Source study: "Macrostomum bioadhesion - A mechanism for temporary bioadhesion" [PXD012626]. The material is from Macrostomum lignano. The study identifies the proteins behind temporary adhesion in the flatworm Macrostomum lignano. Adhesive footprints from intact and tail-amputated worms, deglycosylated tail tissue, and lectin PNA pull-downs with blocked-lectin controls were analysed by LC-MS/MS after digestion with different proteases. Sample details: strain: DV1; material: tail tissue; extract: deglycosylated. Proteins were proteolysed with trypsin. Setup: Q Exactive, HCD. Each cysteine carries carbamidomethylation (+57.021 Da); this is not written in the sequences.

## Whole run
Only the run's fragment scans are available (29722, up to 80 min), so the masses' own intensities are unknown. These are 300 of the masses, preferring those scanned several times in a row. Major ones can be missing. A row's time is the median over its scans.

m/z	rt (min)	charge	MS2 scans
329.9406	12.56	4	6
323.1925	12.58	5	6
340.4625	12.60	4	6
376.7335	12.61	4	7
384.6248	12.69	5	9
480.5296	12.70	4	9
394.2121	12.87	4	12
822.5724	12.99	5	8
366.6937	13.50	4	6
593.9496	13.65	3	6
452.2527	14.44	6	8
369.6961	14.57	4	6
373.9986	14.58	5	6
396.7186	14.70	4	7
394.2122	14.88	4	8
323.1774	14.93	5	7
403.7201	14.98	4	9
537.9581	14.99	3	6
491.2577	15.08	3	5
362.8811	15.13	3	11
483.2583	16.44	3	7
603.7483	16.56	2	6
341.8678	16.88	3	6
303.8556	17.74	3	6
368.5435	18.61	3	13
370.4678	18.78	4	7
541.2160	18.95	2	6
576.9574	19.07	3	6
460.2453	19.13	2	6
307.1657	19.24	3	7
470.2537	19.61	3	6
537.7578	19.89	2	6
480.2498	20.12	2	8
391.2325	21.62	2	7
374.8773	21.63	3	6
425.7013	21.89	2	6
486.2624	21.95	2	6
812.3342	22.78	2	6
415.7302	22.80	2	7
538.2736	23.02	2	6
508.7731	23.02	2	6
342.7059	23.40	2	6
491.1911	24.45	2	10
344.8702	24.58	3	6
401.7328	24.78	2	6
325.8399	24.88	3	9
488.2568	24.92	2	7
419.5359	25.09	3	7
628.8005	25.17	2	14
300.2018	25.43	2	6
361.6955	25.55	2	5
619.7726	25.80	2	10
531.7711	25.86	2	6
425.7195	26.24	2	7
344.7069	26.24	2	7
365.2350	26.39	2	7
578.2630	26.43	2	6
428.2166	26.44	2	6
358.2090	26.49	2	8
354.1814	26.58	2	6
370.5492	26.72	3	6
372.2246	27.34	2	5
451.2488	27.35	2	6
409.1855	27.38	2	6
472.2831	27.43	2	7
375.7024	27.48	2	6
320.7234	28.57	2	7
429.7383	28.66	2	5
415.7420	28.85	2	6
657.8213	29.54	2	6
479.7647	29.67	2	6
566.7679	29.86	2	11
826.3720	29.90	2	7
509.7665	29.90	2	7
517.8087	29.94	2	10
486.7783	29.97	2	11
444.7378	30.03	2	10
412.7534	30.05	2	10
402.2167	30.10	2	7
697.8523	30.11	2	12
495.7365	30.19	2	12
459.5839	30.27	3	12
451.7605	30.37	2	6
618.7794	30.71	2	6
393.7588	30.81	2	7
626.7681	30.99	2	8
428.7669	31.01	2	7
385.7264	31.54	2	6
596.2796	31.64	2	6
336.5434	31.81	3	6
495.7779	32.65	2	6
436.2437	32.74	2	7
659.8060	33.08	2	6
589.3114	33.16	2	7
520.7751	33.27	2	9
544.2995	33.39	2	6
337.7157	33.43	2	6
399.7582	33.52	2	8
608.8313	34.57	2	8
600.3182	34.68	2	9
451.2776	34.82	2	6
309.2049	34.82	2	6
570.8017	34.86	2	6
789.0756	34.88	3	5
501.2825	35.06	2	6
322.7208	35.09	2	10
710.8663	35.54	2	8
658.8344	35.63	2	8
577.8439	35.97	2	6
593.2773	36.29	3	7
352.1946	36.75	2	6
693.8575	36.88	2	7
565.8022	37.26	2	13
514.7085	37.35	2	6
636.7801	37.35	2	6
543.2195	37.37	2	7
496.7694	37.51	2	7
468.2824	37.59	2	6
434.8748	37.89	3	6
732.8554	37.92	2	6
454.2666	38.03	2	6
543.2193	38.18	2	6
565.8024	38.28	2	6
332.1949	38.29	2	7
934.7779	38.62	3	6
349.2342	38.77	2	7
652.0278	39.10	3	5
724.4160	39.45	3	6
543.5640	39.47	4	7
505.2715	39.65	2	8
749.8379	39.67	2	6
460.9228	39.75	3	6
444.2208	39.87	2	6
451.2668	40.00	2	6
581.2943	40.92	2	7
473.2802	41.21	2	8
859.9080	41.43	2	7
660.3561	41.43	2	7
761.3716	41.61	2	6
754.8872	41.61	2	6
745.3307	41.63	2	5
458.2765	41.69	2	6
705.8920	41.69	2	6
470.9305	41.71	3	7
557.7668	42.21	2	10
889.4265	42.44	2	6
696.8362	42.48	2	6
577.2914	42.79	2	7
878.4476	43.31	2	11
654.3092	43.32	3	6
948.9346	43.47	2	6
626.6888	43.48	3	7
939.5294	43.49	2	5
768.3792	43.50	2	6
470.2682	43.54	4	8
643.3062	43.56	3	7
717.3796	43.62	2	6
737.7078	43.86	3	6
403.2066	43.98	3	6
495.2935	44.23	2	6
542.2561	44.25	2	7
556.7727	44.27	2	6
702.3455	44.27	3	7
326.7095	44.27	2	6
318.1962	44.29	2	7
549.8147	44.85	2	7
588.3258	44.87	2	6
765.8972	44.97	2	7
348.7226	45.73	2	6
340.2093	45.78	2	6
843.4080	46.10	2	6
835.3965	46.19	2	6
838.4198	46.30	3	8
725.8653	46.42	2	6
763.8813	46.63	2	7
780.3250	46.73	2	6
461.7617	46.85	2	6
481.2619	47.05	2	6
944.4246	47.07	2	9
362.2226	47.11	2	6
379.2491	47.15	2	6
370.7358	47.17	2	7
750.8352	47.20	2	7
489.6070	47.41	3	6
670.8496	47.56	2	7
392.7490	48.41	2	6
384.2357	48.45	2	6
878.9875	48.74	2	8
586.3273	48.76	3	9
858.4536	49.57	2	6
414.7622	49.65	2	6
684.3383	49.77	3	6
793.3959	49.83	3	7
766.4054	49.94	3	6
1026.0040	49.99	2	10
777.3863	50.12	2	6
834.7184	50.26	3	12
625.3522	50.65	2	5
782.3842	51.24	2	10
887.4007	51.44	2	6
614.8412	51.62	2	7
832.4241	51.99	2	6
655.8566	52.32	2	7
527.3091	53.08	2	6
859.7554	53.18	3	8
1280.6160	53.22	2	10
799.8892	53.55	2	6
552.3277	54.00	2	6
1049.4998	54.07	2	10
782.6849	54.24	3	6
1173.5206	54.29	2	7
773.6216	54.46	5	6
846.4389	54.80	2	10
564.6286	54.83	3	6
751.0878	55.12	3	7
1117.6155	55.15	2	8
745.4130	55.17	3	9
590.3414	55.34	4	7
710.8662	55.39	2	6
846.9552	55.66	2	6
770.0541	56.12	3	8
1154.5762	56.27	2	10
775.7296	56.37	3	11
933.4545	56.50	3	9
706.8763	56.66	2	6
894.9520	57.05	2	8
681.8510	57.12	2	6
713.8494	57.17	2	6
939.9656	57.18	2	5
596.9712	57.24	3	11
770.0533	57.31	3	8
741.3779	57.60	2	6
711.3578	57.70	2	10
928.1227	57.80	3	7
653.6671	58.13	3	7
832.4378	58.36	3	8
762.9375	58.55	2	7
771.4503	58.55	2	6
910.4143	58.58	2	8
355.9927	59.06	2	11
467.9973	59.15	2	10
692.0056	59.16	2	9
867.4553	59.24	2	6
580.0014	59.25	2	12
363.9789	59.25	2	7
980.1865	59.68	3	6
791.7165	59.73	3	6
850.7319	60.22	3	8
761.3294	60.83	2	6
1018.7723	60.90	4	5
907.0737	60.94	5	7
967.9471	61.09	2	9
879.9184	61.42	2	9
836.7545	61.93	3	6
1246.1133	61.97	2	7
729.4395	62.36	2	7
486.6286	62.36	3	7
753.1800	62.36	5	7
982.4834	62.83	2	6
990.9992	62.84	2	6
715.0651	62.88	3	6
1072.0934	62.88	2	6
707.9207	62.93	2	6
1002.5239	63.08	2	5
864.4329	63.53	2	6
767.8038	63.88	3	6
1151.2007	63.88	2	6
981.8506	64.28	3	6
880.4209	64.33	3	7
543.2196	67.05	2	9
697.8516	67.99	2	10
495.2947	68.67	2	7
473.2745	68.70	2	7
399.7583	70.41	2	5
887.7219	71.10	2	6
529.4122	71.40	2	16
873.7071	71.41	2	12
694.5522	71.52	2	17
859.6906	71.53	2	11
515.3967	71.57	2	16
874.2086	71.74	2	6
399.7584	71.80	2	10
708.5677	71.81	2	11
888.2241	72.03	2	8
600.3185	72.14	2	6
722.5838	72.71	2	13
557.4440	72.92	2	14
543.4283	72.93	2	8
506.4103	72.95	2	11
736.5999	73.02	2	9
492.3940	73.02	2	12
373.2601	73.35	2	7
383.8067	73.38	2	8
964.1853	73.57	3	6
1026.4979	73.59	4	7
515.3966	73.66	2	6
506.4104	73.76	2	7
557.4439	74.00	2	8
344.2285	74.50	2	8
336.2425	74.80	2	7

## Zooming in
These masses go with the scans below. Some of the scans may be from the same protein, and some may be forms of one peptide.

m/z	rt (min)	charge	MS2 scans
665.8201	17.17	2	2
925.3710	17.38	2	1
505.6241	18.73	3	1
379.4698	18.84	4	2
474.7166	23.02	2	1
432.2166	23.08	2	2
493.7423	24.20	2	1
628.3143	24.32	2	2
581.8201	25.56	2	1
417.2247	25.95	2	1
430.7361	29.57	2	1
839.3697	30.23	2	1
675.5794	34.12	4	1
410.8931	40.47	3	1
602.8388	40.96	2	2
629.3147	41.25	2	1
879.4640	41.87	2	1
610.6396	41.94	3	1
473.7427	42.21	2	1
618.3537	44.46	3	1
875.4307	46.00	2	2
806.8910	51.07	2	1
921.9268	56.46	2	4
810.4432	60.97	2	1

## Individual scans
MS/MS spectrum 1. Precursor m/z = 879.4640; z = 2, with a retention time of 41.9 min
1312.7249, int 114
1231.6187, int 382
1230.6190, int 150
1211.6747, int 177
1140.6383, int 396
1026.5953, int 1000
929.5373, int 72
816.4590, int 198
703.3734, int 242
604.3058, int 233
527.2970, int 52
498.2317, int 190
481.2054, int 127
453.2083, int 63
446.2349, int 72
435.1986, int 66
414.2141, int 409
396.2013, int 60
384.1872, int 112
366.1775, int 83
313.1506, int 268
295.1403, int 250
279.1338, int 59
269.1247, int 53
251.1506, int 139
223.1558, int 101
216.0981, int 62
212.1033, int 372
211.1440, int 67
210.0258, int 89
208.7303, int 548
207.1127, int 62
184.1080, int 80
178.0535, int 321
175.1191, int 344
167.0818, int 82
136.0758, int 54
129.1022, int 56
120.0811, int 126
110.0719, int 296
Labelled peaks:
- 175.1191: y1
- 446.2349: y4
- 604.3058: y6
- 703.3734: y7
- 816.4590: y8
- 929.5373: y9
- 1026.5953: y10
- 1140.6383: y11
- 1211.6747: y12
- 1312.7249: y13
- 207.1127: a2
- 216.0981: int. SAG
- 295.1403: int. PNT-18
- 313.1506: int. PNT
- 384.1872: int. PNTA
- 498.2317: int. PNTAN
- 120.0811: immonium F
Peptide matches:
1. FSPNTANPIIVSAGVDR (99%)

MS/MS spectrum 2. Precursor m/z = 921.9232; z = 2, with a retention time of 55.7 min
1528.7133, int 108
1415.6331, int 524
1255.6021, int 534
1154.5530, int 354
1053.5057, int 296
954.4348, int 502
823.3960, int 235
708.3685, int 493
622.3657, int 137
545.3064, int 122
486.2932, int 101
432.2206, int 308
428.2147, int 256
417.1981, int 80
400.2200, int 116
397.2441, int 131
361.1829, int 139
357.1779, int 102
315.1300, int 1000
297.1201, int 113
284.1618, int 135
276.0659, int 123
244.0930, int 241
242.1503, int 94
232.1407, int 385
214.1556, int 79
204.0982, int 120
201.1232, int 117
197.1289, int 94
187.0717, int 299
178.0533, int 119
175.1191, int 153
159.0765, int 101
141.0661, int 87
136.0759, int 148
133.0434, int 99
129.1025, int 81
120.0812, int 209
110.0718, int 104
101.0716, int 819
Labelled peaks:
- 175.1191: y1
- 232.1407: y2
- 361.1829: y3
- 432.2206: y4
- 545.3064: y5
- 708.3685: y6
- 823.3960: y7
- 954.4348: y8
- 1053.5057: y9
- 1154.5530: y10
- 1255.6021: y11
- 1415.6331: y12
- 1528.7133: y13
- 187.0717: b2
- 315.1300: b3
- 428.2147: b4
- 297.1201: b3-18
- 159.0765: a2
- 400.2200: a4
- 201.1232: int. TV
- 214.1556: int. QL-28
- 242.1503: int. QL
- 244.0930: int. DQ
- 357.1779: int. DQL
- 101.0716: immonium Q
- 133.0434: immonium C(cam)
- 136.0759: immonium Y
Peptide matches:
1. ADQLCTTVMDYIAEGR (99%)

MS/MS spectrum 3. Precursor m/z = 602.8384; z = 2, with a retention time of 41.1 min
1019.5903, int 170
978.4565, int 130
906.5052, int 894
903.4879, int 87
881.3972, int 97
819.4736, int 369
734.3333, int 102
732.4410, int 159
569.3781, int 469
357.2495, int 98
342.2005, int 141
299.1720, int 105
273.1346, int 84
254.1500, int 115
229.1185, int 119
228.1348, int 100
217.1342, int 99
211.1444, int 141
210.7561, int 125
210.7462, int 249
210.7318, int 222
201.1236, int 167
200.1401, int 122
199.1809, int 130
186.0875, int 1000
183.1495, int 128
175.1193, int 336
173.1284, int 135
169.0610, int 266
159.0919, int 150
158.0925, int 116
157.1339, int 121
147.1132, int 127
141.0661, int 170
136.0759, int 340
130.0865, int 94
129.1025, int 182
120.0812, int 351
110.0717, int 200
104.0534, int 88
Labelled peaks:
- 175.1193: y1
- 569.3781: y5
- 732.4410: y6
- 819.4736: y7
- 906.5052: y8
- 1019.5903: y9
- 186.0875: b2
- 299.1720: b3
- 169.0610: b2-17
- 158.0925: a2
- 173.1284: int. IS-28
- 183.1495: int. PL-28
- 200.1401: int. NI-28
- 201.1236: int. IS
- 211.1444: int. PL
- 228.1348: int. NI
- 136.0759: immonium Y
Peptide matches:
1. ANISSYPLLAR (99%)

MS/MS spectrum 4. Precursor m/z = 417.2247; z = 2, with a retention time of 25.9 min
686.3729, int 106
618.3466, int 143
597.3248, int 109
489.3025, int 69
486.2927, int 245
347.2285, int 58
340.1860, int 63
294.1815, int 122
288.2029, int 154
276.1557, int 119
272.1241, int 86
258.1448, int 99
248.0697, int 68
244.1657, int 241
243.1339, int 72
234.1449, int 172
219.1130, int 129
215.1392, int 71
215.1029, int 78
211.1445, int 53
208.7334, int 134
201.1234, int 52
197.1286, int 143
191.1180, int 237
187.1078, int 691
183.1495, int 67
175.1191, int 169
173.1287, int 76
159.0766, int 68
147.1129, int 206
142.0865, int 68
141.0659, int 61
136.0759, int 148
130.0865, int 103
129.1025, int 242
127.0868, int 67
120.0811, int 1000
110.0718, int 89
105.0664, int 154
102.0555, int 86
Labelled peaks:
- 147.1129: y1
- 276.1557: y2
- 486.2927: y4
- 686.3729: y6
- 219.1130: b2
- 129.1025: y1-18
- 130.0865: y1-17
- 258.1448: y2-18
- 597.3248: y5-18
- 191.1180: a2
- 340.1860: int. EPI
- 102.0555: immonium E
- 120.0811: immonium F
Peptide matches:
1. FAEPIEK (99%)

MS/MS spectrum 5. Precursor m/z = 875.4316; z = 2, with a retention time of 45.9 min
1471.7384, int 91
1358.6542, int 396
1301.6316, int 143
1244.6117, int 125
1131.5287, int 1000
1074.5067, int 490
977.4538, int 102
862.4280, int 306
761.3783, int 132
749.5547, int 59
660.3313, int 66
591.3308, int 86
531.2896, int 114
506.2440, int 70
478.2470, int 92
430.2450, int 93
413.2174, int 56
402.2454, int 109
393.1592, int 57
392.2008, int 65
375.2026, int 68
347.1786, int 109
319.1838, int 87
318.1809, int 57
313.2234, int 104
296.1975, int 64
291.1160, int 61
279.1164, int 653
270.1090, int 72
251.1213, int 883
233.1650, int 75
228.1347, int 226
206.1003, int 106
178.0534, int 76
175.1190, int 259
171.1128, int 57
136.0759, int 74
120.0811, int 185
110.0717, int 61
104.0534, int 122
Labelled peaks:
- 175.1190: y1
- 402.2454: y3
- 531.2896: y4
- 660.3313: y5
- 761.3783: y6
- 862.4280: y7
- 977.4538: y8
- 1074.5067: y9
- 1131.5287: y10
- 1244.6117: y11
- 1301.6316: y12
- 1358.6542: y13
- 1471.7384: y14
- 279.1164: b2
- 392.2008: b3
- 506.2440: b5
- 251.1213: a2
- 478.2470: a5
- 171.1128: int. LG
- 228.1347: int. QV
- 270.1090: int. GPD
- 318.1809: int. FLG
- 375.2026: int. FLGG
- 104.0534: immonium M
- 120.0811: immonium F
Peptide matches:
1. MFLGGLGPDTTEEQVR (99%)

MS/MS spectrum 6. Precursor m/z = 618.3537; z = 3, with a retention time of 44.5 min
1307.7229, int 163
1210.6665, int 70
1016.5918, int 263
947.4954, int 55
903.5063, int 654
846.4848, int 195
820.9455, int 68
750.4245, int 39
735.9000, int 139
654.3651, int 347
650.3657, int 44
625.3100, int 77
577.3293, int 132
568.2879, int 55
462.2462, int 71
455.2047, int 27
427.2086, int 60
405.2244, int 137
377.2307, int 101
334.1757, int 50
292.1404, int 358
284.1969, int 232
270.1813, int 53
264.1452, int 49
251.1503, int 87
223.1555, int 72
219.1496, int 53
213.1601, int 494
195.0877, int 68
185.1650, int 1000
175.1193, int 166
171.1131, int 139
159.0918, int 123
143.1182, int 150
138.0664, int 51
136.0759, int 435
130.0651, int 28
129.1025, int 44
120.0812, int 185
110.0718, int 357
Labelled peaks:
- 175.1193: y1
- 650.3657: y5
- 846.4848: y7
- 903.5063: y8
- 1016.5918: y9
- 577.3293: y10^2
- 1210.6665: y11
- 1307.7229: y12
- 654.3651: y12^2
- 735.9000: y13^2
- 820.9455: y15^2
- 213.1601: b2
- 284.1969: b3
- 185.1650: a2
- 143.1182: int. VA-28
- 171.1131: int. VA
- 195.0877: int. GH
- 223.1555: int. HI-28
- 251.1503: int. HI
- 270.1813: int. VAV
- 292.1404: int. PGH
- 334.1757: int. AVY
- 405.2244: int. PGHI
- 455.2047: int. YPGH
- 462.2462: int. PGHIG
- 110.0718: immonium H
- 136.0759: immonium Y
Peptide matches:
1. IVAVYPGHIGPVYALQR (99%)

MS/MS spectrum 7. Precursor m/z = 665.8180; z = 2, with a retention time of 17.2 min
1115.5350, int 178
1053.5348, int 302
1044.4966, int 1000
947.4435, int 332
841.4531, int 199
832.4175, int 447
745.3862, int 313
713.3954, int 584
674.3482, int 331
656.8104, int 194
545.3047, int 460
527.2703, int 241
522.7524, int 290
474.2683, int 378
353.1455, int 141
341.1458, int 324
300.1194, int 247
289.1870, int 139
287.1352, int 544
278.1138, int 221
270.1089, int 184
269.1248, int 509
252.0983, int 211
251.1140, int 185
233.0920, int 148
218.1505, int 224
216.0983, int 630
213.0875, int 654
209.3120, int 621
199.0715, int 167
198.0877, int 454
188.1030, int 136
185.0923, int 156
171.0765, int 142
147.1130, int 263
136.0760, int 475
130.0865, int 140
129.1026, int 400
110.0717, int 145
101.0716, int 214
Labelled peaks:
- 147.1130: y1
- 218.1505: y2
- 289.1870: y3
- 474.2683: y6
- 545.3047: y7
- 674.3482: y8
- 745.3862: y9
- 832.4175: y10
- 947.4435: y11
- 1044.4966: y12
- 522.7524: y12^2
- 1115.5350: y13
- 216.0983: b2
- 287.1352: b3
- 129.1026: y1-18
- 130.0865: y1-17
- 198.0877: b2-18
- 199.0715: b2-17
- 269.1248: b3-18
- 270.1089: b3-17
- 101.0716: a1
- 188.1030: a2
- 656.8104: precursor-18^2
- 185.0923: int. PD-28
- 213.0875: int. PD
- 300.1194: int. PDS
Peptide matches:
1. QSAPDSAEAGGAAAK (99%)

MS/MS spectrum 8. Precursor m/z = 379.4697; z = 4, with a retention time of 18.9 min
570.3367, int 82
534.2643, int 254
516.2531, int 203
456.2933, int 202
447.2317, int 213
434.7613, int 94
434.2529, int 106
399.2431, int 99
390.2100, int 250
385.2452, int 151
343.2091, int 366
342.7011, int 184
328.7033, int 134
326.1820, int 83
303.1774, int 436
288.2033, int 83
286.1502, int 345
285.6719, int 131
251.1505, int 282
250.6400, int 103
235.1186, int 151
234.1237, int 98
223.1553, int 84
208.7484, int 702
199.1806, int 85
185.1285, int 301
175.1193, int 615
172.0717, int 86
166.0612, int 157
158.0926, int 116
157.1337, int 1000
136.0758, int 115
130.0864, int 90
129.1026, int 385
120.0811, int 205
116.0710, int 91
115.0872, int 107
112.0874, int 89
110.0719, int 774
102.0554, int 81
Labelled peaks:
- 175.1193: y1
- 303.1774: y2
- 390.2100: y3
- 447.2317: y4
- 534.2643: y5
- 185.1285: b2
- 399.2431: b7^2
- 434.7613: b8^2
- 158.0926: y1-17
- 286.1502: y2-17
- 516.2531: y5-18
- 157.1337: a2
- 223.1553: int. LH-28
- 235.1186: int. PH
- 251.1505: int. LH
- 434.2529: int. KPHA
- 110.0719: immonium H
- 112.0874: immonium R-17
Peptide matches:
1. AILHKPHAISGSQR (99%)

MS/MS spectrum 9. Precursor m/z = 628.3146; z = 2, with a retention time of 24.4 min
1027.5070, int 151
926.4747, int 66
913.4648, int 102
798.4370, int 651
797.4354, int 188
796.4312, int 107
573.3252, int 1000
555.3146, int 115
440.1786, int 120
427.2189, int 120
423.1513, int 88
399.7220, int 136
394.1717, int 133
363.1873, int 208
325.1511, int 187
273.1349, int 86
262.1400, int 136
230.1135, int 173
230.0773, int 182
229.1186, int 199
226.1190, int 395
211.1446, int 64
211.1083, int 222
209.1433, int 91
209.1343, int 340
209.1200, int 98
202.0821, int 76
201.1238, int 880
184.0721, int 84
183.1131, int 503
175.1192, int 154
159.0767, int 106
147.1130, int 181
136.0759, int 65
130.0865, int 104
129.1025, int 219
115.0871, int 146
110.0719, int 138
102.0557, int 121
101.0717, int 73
Labelled peaks:
- 147.1130: y1
- 262.1400: y2
- 363.1873: y3
- 573.3252: y5
- 798.4370: y7
- 399.7220: y7^2
- 913.4648: y8
- 1027.5070: y9
- 229.1186: b2
- 129.1025: y1-18
- 130.0865: y1-17
- 555.3146: y5-18
- 211.1083: b2-18
- 325.1511: b3-18
- 440.1786: b4-18
- 102.0557: a1
- 201.1238: a2
- 202.0821: int. ND-28
- 211.1446: int. PL
- 226.1190: int. PQ
- 230.0773: int. ND
- 427.2189: int. PLTD
- 101.0717: immonium Q
Peptide matches:
1. EVNDPQPLTDK (99%)

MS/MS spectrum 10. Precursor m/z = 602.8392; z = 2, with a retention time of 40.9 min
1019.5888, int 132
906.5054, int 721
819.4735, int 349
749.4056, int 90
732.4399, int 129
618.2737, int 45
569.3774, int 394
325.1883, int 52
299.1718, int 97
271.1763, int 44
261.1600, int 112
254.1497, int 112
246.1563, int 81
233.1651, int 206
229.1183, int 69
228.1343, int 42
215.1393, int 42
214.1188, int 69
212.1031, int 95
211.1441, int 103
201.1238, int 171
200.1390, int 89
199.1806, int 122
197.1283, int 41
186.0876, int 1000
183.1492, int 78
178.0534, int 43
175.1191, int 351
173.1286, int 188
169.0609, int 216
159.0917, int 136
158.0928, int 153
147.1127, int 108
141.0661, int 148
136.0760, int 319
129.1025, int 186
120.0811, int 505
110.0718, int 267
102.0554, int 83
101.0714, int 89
The same precursor as scan 3 and at about the same time. Shared peaks include that scan's b2, b3, y1, y5, y6, y7, y8 and y9.
Labelled peaks:
- 175.1191: y1
- 246.1563: y2
- 569.3774: y5
- 732.4399: y6
- 819.4735: y7
- 906.5054: y8
- 1019.5888: y9
- 186.0876: b2
- 299.1718: b3
- 169.0609: b2-17
- 158.0928: a2
- 271.1763: a3
- 173.1286: int. IS-28
- 183.1492: int. PL-28
- 200.1390: int. NI-28
- 201.1238: int. IS
- 211.1441: int. PL
- 228.1343: int. NI
- 136.0760: immonium Y
Peptide matches:
1. ANISSYPLLAR (99%)

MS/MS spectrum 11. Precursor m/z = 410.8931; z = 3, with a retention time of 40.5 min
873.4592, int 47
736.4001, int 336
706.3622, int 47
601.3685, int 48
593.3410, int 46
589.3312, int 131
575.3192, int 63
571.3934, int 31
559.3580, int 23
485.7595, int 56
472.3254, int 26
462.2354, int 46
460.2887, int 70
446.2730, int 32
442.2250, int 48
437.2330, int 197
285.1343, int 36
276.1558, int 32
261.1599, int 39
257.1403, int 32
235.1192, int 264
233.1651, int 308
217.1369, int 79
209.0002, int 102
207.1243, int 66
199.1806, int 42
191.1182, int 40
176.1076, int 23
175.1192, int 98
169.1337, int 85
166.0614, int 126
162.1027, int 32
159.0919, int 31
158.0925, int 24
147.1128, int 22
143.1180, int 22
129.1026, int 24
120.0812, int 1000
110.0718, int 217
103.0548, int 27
Labelled peaks:
- 175.1192: y1
- 460.2887: y4
- 589.3312: y5
- 736.4001: y6
- 873.4592: y7
- 437.2330: y7^2
- 485.7595: y8^2
- 261.1599: b2
- 158.0925: y1-17
- 233.1651: a2
- 207.1243: int. PH-28
- 235.1192: int. PH
- 257.1403: int. HF-28
- 285.1343: int. HF
- 110.0718: immonium H
- 120.0812: immonium F
Peptide matches:
1. FLPHFEATLR (99%)

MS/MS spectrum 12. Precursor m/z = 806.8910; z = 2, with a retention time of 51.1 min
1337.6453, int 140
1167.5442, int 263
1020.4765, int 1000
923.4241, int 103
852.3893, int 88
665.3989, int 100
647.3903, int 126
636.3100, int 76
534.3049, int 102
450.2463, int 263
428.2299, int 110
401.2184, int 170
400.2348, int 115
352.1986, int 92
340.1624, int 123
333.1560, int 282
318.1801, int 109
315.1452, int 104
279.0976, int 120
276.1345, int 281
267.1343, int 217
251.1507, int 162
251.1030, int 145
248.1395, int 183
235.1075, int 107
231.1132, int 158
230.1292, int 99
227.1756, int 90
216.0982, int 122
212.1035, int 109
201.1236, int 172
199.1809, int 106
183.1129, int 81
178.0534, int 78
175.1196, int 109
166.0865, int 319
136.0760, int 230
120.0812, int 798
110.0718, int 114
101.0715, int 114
Labelled peaks:
- 175.1196: y1
- 450.2463: y3
- 636.3100: y5
- 852.3893: y7
- 923.4241: y8
- 1020.4765: y9
- 1167.5442: y10
- 1337.6453: y12
- 276.1345: b2
- 333.1560: b3
- 315.1452: b3-18
- 428.2299: b4-18
- 101.0715: a1
- 248.1395: a2
- 318.1801: int. FGL
- 120.0812: immonium F
Peptide matches:
1. QFGLFPASEADQFR (99%)

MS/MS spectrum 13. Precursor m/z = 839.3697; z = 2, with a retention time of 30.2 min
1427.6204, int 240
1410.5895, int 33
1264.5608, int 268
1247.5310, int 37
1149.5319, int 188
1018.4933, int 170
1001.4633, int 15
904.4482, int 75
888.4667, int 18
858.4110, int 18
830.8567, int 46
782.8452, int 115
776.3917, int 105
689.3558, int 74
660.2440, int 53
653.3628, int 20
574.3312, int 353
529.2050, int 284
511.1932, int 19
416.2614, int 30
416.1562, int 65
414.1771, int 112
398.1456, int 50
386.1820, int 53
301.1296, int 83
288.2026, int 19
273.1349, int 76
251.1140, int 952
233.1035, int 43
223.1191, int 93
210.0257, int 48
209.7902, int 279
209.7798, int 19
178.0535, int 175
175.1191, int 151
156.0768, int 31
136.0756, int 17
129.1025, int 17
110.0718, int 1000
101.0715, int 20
Labelled peaks:
- 175.1191: y1
- 288.2026: y2
- 416.2614: y3
- 574.3312: y5
- 689.3558: y6
- 776.3917: y7
- 904.4482: y8
- 1018.4933: y9
- 1149.5319: y10
- 1264.5608: y11
- 1427.6204: y12
- 782.8452: y13^2
- 251.1140: b2
- 414.1771: b3
- 529.2050: b4
- 660.2440: b5
- 1001.4633: y9-17
- 1247.5310: y11-17
- 1410.5895: y12-17
- 233.1035: b2-18
- 511.1932: b4-18
- 223.1191: a2
- 386.1820: a3
- 830.8567: precursor-17^2
- 273.1349: int. HY-28
- 301.1296: int. HY
- 416.1562: int. HYD
- 101.0715: immonium Q
- 110.0718: immonium H
- 136.0756: immonium Y
Peptide matches:
1. (+42.01)-AHYDMNQSDGTQLR (99%)

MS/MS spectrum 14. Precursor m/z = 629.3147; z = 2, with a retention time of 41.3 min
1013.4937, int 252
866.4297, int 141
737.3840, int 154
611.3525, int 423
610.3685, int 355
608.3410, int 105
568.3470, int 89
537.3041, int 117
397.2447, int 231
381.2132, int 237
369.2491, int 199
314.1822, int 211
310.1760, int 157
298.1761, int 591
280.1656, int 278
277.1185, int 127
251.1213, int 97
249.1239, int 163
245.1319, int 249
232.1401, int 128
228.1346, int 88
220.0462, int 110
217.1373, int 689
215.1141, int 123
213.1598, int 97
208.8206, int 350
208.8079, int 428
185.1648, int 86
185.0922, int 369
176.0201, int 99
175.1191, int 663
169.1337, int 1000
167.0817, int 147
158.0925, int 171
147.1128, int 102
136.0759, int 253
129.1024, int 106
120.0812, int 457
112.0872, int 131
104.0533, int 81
Labelled peaks:
- 147.1128: y1
- 310.1760: y2
- 381.2132: y3
- 537.3041: y5
- 608.3410: y6
- 737.3840: y7
- 866.4297: y8
- 1013.4937: y9
- 245.1319: b2
- 129.1024: y1-18
- 217.1373: a2
- 228.1346: int. AGV
- 104.0533: immonium M
- 120.0812: immonium F
- 136.0759: immonium Y
Peptide matches:
1. LMFEEAGVAYK (99%)

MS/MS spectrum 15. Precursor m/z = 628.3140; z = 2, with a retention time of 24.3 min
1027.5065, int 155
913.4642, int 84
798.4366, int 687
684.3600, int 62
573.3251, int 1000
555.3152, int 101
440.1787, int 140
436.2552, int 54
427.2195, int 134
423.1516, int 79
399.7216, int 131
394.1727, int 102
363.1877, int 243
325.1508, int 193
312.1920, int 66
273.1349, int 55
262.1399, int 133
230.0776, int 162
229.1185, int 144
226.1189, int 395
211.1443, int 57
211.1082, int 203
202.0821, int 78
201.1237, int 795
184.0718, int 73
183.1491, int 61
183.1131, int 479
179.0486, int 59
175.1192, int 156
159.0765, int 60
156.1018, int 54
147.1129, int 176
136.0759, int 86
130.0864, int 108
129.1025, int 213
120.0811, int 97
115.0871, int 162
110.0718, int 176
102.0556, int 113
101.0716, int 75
Same precursor as scan 9 and at about the same time. Shared peaks include scan 9's y1, y2, y3, y5, y7, y7^2, y8 and y9.
Labelled peaks:
- 147.1129: y1
- 262.1399: y2
- 363.1877: y3
- 573.3251: y5
- 798.4366: y7
- 399.7216: y7^2
- 913.4642: y8
- 1027.5065: y9
- 229.1185: b2
- 129.1025: y1-18
- 130.0864: y1-17
- 555.3152: y5-18
- 684.3600: y6-17
- 211.1082: b2-18
- 325.1508: b3-18
- 440.1787: b4-18
- 102.0556: a1
- 201.1237: a2
- 183.1491: int. PL-28
- 202.0821: int. ND-28
- 211.1443: int. PL
- 226.1189: int. PQ
- 230.0776: int. ND
- 312.1920: int. PLT
- 427.2195: int. PLTD
- 436.2552: int. PQPL
- 101.0716: immonium Q
Peptide matches:
1. EVNDPQPLTDK (99%)

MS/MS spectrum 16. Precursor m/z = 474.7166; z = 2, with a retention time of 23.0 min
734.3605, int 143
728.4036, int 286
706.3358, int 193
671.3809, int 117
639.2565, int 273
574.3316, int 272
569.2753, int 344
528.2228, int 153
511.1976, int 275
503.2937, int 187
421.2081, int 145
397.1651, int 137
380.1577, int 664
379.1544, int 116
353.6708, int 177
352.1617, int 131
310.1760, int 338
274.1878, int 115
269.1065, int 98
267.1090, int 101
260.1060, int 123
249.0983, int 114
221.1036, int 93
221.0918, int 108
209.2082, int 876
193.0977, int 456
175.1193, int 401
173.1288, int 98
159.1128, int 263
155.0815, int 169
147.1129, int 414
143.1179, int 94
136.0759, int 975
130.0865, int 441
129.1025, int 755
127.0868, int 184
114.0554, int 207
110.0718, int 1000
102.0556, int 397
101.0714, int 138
Labelled peaks:
- 147.1129: y1
- 310.1760: y2
- 569.2753: y4
- 706.3358: y5
- 353.6708: y5^2
- 114.0554: b1
- 380.1577: b3
- 511.1976: b4
- 639.2565: b5
- 129.1025: y1-18
- 130.0865: y1-17
- 421.2081: y3-17
- 352.1617: a3
- 249.0983: int. EH-18
- 260.1060: int. MQ
- 267.1090: int. EH
- 269.1065: int. HM
- 397.1651: int. HMQ
- 101.0714: immonium Q
- 102.0556: immonium E
- 110.0718: immonium H
- 136.0759: immonium Y
Peptide matches:
1. (+42.01)-AEHMQYK (99%)

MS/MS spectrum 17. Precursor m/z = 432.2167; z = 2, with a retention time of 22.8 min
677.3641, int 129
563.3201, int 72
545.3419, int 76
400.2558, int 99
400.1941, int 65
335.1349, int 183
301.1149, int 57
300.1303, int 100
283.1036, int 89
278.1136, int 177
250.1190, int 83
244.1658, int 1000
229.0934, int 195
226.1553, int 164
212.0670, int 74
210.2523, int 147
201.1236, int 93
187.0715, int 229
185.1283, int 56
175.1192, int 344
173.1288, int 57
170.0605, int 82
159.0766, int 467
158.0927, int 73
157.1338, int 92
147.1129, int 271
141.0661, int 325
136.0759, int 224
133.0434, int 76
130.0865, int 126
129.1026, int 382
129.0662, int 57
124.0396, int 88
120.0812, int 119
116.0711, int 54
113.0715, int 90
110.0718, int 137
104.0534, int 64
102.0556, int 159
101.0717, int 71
Labelled peaks:
- 147.1129: y1
- 244.1658: y2
- 400.2558: y4
- 563.3201: y5
- 677.3641: y6
- 187.0715: b2
- 301.1149: b3
- 129.1026: y1-18
- 130.0865: y1-17
- 226.1553: y2-18
- 283.1036: b3-18
- 159.0766: a2
- 250.1190: int. NY-28
- 278.1136: int. NY
- 335.1349: int. NYG
- 102.0556: immonium E
- 136.0759: immonium Y
Peptide matches:
1. GENYGVPK (99%)

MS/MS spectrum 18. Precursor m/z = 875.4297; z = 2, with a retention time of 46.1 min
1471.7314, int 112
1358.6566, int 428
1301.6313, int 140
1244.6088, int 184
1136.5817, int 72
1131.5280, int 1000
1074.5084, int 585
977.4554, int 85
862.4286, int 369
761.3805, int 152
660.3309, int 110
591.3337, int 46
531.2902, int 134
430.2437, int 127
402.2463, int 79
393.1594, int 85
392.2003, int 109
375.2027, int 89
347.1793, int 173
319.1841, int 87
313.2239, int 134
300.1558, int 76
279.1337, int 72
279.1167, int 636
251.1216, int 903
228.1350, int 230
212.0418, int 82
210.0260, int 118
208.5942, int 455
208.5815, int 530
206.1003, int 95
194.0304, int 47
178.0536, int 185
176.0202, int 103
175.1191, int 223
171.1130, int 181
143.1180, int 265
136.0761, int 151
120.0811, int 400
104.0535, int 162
Same precursor as scan 5 and at about the same time. The peaks in common include that scan's y7, y8, y9, y10, y11, y12, y13 and y14.
Labelled peaks:
- 175.1191: y1
- 402.2463: y3
- 531.2902: y4
- 660.3309: y5
- 761.3805: y6
- 862.4286: y7
- 977.4554: y8
- 1074.5084: y9
- 1131.5280: y10
- 1244.6088: y11
- 1301.6313: y12
- 1358.6566: y13
- 1471.7314: y14
- 279.1167: b2
- 392.2003: b3
- 251.1216: a2
- 143.1180: int. LG-28
- 171.1130: int. LG
- 228.1350: int. QV
- 375.2027: int. FLGG
- 104.0535: immonium M
- 120.0811: immonium F
Peptide matches:
1. MFLGGLGPDTTEEQVR (99%)

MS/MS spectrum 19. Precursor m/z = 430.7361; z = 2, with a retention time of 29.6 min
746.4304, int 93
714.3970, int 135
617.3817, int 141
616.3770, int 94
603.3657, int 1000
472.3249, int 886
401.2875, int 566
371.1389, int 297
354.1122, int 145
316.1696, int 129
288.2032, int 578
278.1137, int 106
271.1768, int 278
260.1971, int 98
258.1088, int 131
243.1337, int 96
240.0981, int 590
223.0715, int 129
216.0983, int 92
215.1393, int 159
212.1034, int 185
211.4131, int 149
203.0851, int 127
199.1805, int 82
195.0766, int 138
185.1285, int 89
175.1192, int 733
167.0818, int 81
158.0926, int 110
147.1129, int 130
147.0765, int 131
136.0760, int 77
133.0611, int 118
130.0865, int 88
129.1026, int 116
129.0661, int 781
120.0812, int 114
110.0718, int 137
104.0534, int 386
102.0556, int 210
Labelled peaks:
- 175.1192: y1
- 288.2032: y2
- 401.2875: y3
- 472.3249: y4
- 603.3657: y5
- 258.1088: b2
- 158.0926: y1-17
- 271.1768: y2-17
- 714.3970: y6-17
- 240.0981: b2-18
- 371.1389: b3-18
- 102.0556: a1
- 185.1285: int. AI
- 203.0851: int. MA
- 316.1696: int. MAI
- 104.0534: immonium M
Peptide matches:
1. EQMAIIR (99%)

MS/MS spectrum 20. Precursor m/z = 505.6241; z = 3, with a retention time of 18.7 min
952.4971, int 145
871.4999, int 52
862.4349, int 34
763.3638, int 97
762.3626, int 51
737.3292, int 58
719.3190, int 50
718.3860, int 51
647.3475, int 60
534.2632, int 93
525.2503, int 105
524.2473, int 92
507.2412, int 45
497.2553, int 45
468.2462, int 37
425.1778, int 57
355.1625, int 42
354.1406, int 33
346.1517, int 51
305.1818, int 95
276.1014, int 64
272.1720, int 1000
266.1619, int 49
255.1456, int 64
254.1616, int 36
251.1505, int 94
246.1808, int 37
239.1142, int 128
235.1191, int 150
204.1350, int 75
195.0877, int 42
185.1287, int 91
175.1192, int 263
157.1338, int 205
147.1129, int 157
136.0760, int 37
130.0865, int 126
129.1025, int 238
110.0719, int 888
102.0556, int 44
The same neutral mass as scan 8, in a different charge state and at about the same time. Shared peaks include scan 8's b2, y1 and y5.
Labelled peaks:
- 175.1192: y1
- 534.2632: y5
- 647.3475: y6
- 718.3860: y7
- 952.4971: y9
- 185.1287: b2
- 157.1338: a2
- 110.0719: immonium H
Peptide matches:
1. AILHKPHAISGSQR (90%)

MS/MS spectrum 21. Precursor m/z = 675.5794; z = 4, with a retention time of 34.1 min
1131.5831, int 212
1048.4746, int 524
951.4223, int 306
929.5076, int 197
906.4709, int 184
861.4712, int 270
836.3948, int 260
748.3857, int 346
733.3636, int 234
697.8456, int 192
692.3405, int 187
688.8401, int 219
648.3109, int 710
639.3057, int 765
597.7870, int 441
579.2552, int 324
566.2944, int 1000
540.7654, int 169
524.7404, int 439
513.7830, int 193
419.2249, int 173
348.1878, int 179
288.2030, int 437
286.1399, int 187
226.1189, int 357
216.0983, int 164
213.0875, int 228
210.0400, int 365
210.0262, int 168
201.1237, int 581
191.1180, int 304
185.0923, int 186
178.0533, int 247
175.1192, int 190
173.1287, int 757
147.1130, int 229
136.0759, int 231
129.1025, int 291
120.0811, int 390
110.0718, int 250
Labelled peaks:
- 147.1130: y1
- 348.1878: y4
- 419.2249: y5
- 579.2552: y6
- 692.3405: y7
- 836.3948: y9
- 951.4223: y10
- 1048.4746: y11
- 524.7404: y11^2
- 216.0983: b2
- 540.7654: b10^2
- 597.7870: b11^2
- 648.3109: b12^2
- 697.8456: b13^2
- 733.3636: b14^2
- 129.1025: y1-18
- 639.3057: b12-18^2
- 688.8401: b13-18^2
- 173.1287: int. TV-28
- 185.0923: int. SP
- 201.1237: int. TV
- 213.0875: int. PD
- 110.0718: immonium H
- 136.0759: immonium Y
Peptide matches:
1. TNHIGHSGYLNTVAVSPDGSLCASGGK (99%)

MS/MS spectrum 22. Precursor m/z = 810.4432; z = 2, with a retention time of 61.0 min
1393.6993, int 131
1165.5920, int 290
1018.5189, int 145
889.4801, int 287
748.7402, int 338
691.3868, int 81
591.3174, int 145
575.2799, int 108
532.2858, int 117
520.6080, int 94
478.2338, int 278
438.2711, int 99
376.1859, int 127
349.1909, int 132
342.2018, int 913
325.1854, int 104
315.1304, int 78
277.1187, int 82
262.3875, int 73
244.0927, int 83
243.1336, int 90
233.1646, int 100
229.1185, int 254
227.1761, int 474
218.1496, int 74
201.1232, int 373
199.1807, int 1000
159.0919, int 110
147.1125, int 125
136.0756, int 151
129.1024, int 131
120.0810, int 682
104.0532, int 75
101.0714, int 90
Labelled peaks:
- 147.1125: y1
- 218.1496: y2
- 349.1909: y3
- 478.2338: y4
- 591.3174: y5
- 889.4801: y8
- 1018.5189: y9
- 1165.5920: y10
- 1393.6993: y12
- 227.1761: b2
- 342.2018: b3
- 129.1024: y1-18
- 201.1232: y2-17
- 199.1807: a2
- 229.1185: int. ID
- 243.1336: int. IE
- 277.1187: int. FE
- 315.1304: int. EGQ
- 376.1859: int. DLF
- 101.0714: immonium Q
- 104.0532: immonium M
- 120.0810: immonium F
Peptide matches:
1. LIDLFEGQLIEMAK (99%)

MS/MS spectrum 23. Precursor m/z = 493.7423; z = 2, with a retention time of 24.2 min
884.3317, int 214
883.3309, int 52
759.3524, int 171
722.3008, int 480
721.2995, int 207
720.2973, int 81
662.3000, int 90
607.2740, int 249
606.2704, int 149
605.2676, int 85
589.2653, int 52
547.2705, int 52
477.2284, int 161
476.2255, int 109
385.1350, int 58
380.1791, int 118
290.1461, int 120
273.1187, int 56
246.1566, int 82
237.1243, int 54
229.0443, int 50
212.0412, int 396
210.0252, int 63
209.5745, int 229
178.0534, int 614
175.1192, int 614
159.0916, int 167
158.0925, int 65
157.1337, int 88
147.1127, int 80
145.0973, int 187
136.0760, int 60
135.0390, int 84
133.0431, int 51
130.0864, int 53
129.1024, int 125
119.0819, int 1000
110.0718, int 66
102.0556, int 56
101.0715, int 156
Labelled peaks:
- 147.1127: y1
- 547.2705: y5
- 662.3000: y6
- 759.3524: y7
- 380.1791: y7^2
- 129.1024: y1-18
- 130.0864: y1-17
- 102.0556: immonium E
Peptide matches:
1. GGIPDGDVEK (90%)

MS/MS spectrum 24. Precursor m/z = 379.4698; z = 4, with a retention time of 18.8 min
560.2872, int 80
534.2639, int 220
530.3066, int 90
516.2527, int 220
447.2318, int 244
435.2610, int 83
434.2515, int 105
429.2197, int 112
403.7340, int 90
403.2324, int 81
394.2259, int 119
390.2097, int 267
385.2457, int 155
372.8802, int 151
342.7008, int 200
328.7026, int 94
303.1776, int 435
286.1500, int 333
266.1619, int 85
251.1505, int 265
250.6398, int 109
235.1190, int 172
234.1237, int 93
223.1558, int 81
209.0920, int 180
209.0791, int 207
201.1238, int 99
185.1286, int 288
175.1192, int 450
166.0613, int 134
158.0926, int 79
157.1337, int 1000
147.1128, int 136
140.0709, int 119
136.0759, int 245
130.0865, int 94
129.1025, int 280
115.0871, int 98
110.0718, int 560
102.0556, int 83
The same neutral mass as scan 20, in a different charge state and at about the same time. The peaks in common include that scan's b2, y1 and y5.
Labelled peaks:
- 175.1192: y1
- 303.1776: y2
- 390.2097: y3
- 447.2318: y4
- 534.2639: y5
- 185.1286: b2
- 158.0926: y1-17
- 286.1500: y2-17
- 429.2197: y4-18
- 516.2527: y5-18
- 157.1337: a2
- 201.1238: int. IS
- 223.1558: int. LH-28
- 235.1190: int. PH
- 251.1505: int. LH
- 266.1619: int. HK
- 434.2515: int. KPHA
- 110.0718: immonium H
Peptide matches:
1. AILHKPHAISGSQR (90%)

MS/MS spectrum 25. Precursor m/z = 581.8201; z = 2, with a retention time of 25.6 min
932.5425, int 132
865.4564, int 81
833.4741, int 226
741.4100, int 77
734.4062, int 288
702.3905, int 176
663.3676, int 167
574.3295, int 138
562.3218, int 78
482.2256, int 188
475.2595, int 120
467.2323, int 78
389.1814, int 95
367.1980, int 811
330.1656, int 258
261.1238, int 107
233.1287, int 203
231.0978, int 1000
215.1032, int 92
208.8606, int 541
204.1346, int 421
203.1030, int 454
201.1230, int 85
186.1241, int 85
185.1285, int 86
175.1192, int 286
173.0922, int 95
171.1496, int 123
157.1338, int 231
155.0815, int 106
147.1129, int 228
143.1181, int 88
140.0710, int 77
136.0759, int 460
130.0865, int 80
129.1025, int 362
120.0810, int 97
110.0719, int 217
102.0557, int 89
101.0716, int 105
Labelled peaks:
- 147.1129: y1
- 562.3218: y5
- 663.3676: y6
- 734.4062: y7
- 833.4741: y8
- 932.5425: y9
- 231.0978: b2
- 330.1656: b3
- 129.1025: y1-18
- 130.0865: y1-17
- 203.1030: a2
- 102.0557: immonium E
Peptide matches:
1. TEVVATSTNLK (99%)

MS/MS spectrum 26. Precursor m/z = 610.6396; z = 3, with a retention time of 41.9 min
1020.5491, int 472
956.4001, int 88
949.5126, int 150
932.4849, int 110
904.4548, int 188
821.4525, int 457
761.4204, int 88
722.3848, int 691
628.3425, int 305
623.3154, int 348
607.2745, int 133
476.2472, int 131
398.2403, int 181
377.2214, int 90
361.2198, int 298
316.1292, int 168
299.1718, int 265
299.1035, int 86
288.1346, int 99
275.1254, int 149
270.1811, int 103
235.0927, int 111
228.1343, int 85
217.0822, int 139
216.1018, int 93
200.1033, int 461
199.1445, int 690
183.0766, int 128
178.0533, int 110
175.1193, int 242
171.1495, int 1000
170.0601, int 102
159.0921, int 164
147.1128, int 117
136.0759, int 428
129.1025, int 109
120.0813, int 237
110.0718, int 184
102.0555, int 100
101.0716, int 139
Labelled peaks:
- 147.1128: y1
- 377.2214: y3
- 761.4204: y7
- 275.1254: b2
- 607.2745: b5
- 956.4001: b8
- 129.1025: y1-18
- 101.0716: immonium Q
- 102.0555: immonium E
- 110.0718: immonium H
- 120.0813: immonium F
- 136.0759: immonium Y
Peptide matches:
1. HHFGQYGELADVVVMK (90%)

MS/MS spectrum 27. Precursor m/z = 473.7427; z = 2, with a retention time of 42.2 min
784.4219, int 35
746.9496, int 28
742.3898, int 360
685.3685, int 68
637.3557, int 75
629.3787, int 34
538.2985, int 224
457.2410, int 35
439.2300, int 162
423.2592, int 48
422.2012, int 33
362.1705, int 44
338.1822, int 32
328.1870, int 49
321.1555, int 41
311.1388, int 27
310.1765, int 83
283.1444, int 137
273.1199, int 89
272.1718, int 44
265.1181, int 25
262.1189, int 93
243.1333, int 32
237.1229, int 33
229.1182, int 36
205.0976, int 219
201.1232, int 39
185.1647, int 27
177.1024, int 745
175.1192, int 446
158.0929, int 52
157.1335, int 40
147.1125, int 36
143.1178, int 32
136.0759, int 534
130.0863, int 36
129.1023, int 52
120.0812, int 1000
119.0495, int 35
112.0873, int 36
Labelled peaks:
- 175.1192: y1
- 338.1822: y2
- 439.2300: y3
- 538.2985: y4
- 685.3685: y5
- 742.3898: y6
- 205.0976: b2
- 262.1189: b3
- 158.0929: y1-17
- 321.1555: y2-17
- 422.2012: y3-17
- 177.1024: a2
- 201.1232: int. VT
- 237.1229: int. TY-28
- 265.1181: int. TY
- 112.0873: immonium R-17
- 120.0812: immonium F
- 136.0759: immonium Y
Peptide matches:
1. GFGFVTYR (99%)

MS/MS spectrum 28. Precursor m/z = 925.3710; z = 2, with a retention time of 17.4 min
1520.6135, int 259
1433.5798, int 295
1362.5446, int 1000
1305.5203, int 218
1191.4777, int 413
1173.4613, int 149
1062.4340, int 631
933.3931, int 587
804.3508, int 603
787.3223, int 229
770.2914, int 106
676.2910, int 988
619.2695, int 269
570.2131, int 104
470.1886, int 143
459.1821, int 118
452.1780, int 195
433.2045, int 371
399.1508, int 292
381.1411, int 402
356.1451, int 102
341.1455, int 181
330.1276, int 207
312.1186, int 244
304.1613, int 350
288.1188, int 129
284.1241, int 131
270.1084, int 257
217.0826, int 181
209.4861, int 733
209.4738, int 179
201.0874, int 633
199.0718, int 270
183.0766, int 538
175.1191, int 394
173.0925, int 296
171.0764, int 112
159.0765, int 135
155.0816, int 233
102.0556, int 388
Labelled peaks:
- 175.1191: y1
- 304.1613: y2
- 433.2045: y3
- 619.2695: y5
- 676.2910: y6
- 804.3508: y7
- 933.3931: y8
- 1062.4340: y9
- 1191.4777: y10
- 1305.5203: y11
- 1362.5446: y12
- 1433.5798: y13
- 1520.6135: y14
- 201.0874: b2
- 330.1276: b3
- 787.3223: y7-17
- 1173.4613: y10-18
- 183.0766: b2-18
- 312.1186: b3-18
- 399.1508: b4-18
- 470.1886: b5-18
- 770.2914: b8-18
- 102.0556: a1
- 173.0925: a2
- 159.0765: int. SA
- 199.0718: int. ES-18
- 217.0826: int. ES
- 270.1084: int. AES-18
- 288.1188: int. AES
Peptide matches:
1. EAESAGNEEEQGGEEER (99%)

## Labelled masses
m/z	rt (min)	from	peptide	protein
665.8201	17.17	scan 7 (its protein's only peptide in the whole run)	QSAPDSAEAGGAAAK	Uncharacterized protein (A0A267DRA9) (rests on one peptide)
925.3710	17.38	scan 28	EAESAGNEEEQGGEEER	Uncharacterized protein (A0A267EJ23)
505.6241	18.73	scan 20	AILHKPHAISGSQR	RRM domain-containing protein (A0A267DLK1)
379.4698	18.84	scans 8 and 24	AILHKPHAISGSQR	RRM domain-containing protein (A0A267DLK1)
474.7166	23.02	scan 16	(+42.01)-AEHMQYK	Small ribosomal subunit protein RACK1 (A0A1I8HXC9)
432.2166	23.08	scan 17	GENYGVPK	Small ribosomal subunit protein RACK1 (A0A1I8HXC9)
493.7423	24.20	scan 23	GGIPDGDVEK	Cytochrome c domain-containing protein (A0A267GGN7)
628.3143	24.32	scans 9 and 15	EVNDPQPLTDK	Glutathione transferase (A0A1I8IWP2)
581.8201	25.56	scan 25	TEVVATSTNLK	Small ribosomal subunit protein RACK1 (A0A1I8HXC9)
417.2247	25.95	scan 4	FAEPIEK	Uncharacterized protein (A0A267EJ23)
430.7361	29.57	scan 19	EQMAIIR	RRM domain-containing protein (A0A267DLK1)
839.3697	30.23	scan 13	(+42.01)-AHYDMNQSDGTQLR	RRM domain-containing protein (A0A267DLK1)
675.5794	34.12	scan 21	TNHIGHSGYLNTVAVSPDGSLCASGGK	Small ribosomal subunit protein RACK1 (A0A1I8HXC9)
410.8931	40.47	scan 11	FLPHFEATLR	Glutathione transferase (A0A1I8IWP2)
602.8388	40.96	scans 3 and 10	ANISSYPLLAR	Glutathione transferase (A0A1I8IWP2)
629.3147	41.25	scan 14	LMFEEAGVAYK	Glutathione transferase (A0A1I8IWP2)
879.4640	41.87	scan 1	FSPNTANPIIVSAGVDR	Small ribosomal subunit protein RACK1 (A0A1I8HXC9)
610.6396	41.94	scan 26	HHFGQYGELADVVVMK	RRM domain-containing protein (A0A267DLK1)
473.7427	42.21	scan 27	GFGFVTYR	RRM domain-containing protein (A0A267DLK1)
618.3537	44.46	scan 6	IVAVYPGHIGPVYALQR	Uncharacterized protein (A0A267EJ23)
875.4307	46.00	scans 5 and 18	MFLGGLGPDTTEEQVR	RRM domain-containing protein (A0A267DLK1)
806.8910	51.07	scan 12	QFGLFPASEADQFR	Glutathione transferase (A0A1I8IWP2)
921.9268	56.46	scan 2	ADQLCTTVMDYIAEGR	Glutathione transferase (A0A1I8IWP2)
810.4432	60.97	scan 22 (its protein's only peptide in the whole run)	LIDLFEGQLIEMAK	WSC domain-containing protein (A0A1I8GUK0) (rests on one peptide)

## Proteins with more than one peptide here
- Scans 1, 16, 17, 21 and 25: 5 peptides of Small ribosomal subunit protein RACK1 (A0A1I8HXC9). These scans cover residues 2-8, 48-55, 155-171, 185-211 and 271-281 of its 320 residues.
- Scans 2, 3, 9, 10, 11, 12, 14 and 15: 6 peptides of Glutathione transferase (A0A1I8IWP2). These scans cover residues 410-431, 468-497, 531-540 and 584-594 of its 814 residues.
- Scans 4, 6 and 28: 3 peptides of Uncharacterized protein (BOX15_Mlig008431g2, A0A267EJ23). These scans cover residues 304-310, 363-379 and 580-596 of its 638 residues.
- Scans 5, 8, 13, 18, 19, 20, 24, 26 and 27: 6 peptides of RRM domain-containing protein (BOX15_Mlig032518g1, A0A267DLK1). These scans cover residues 2-15, 33-48, 108-123, 148-155, 163-176 and 186-192 of its 322 residues.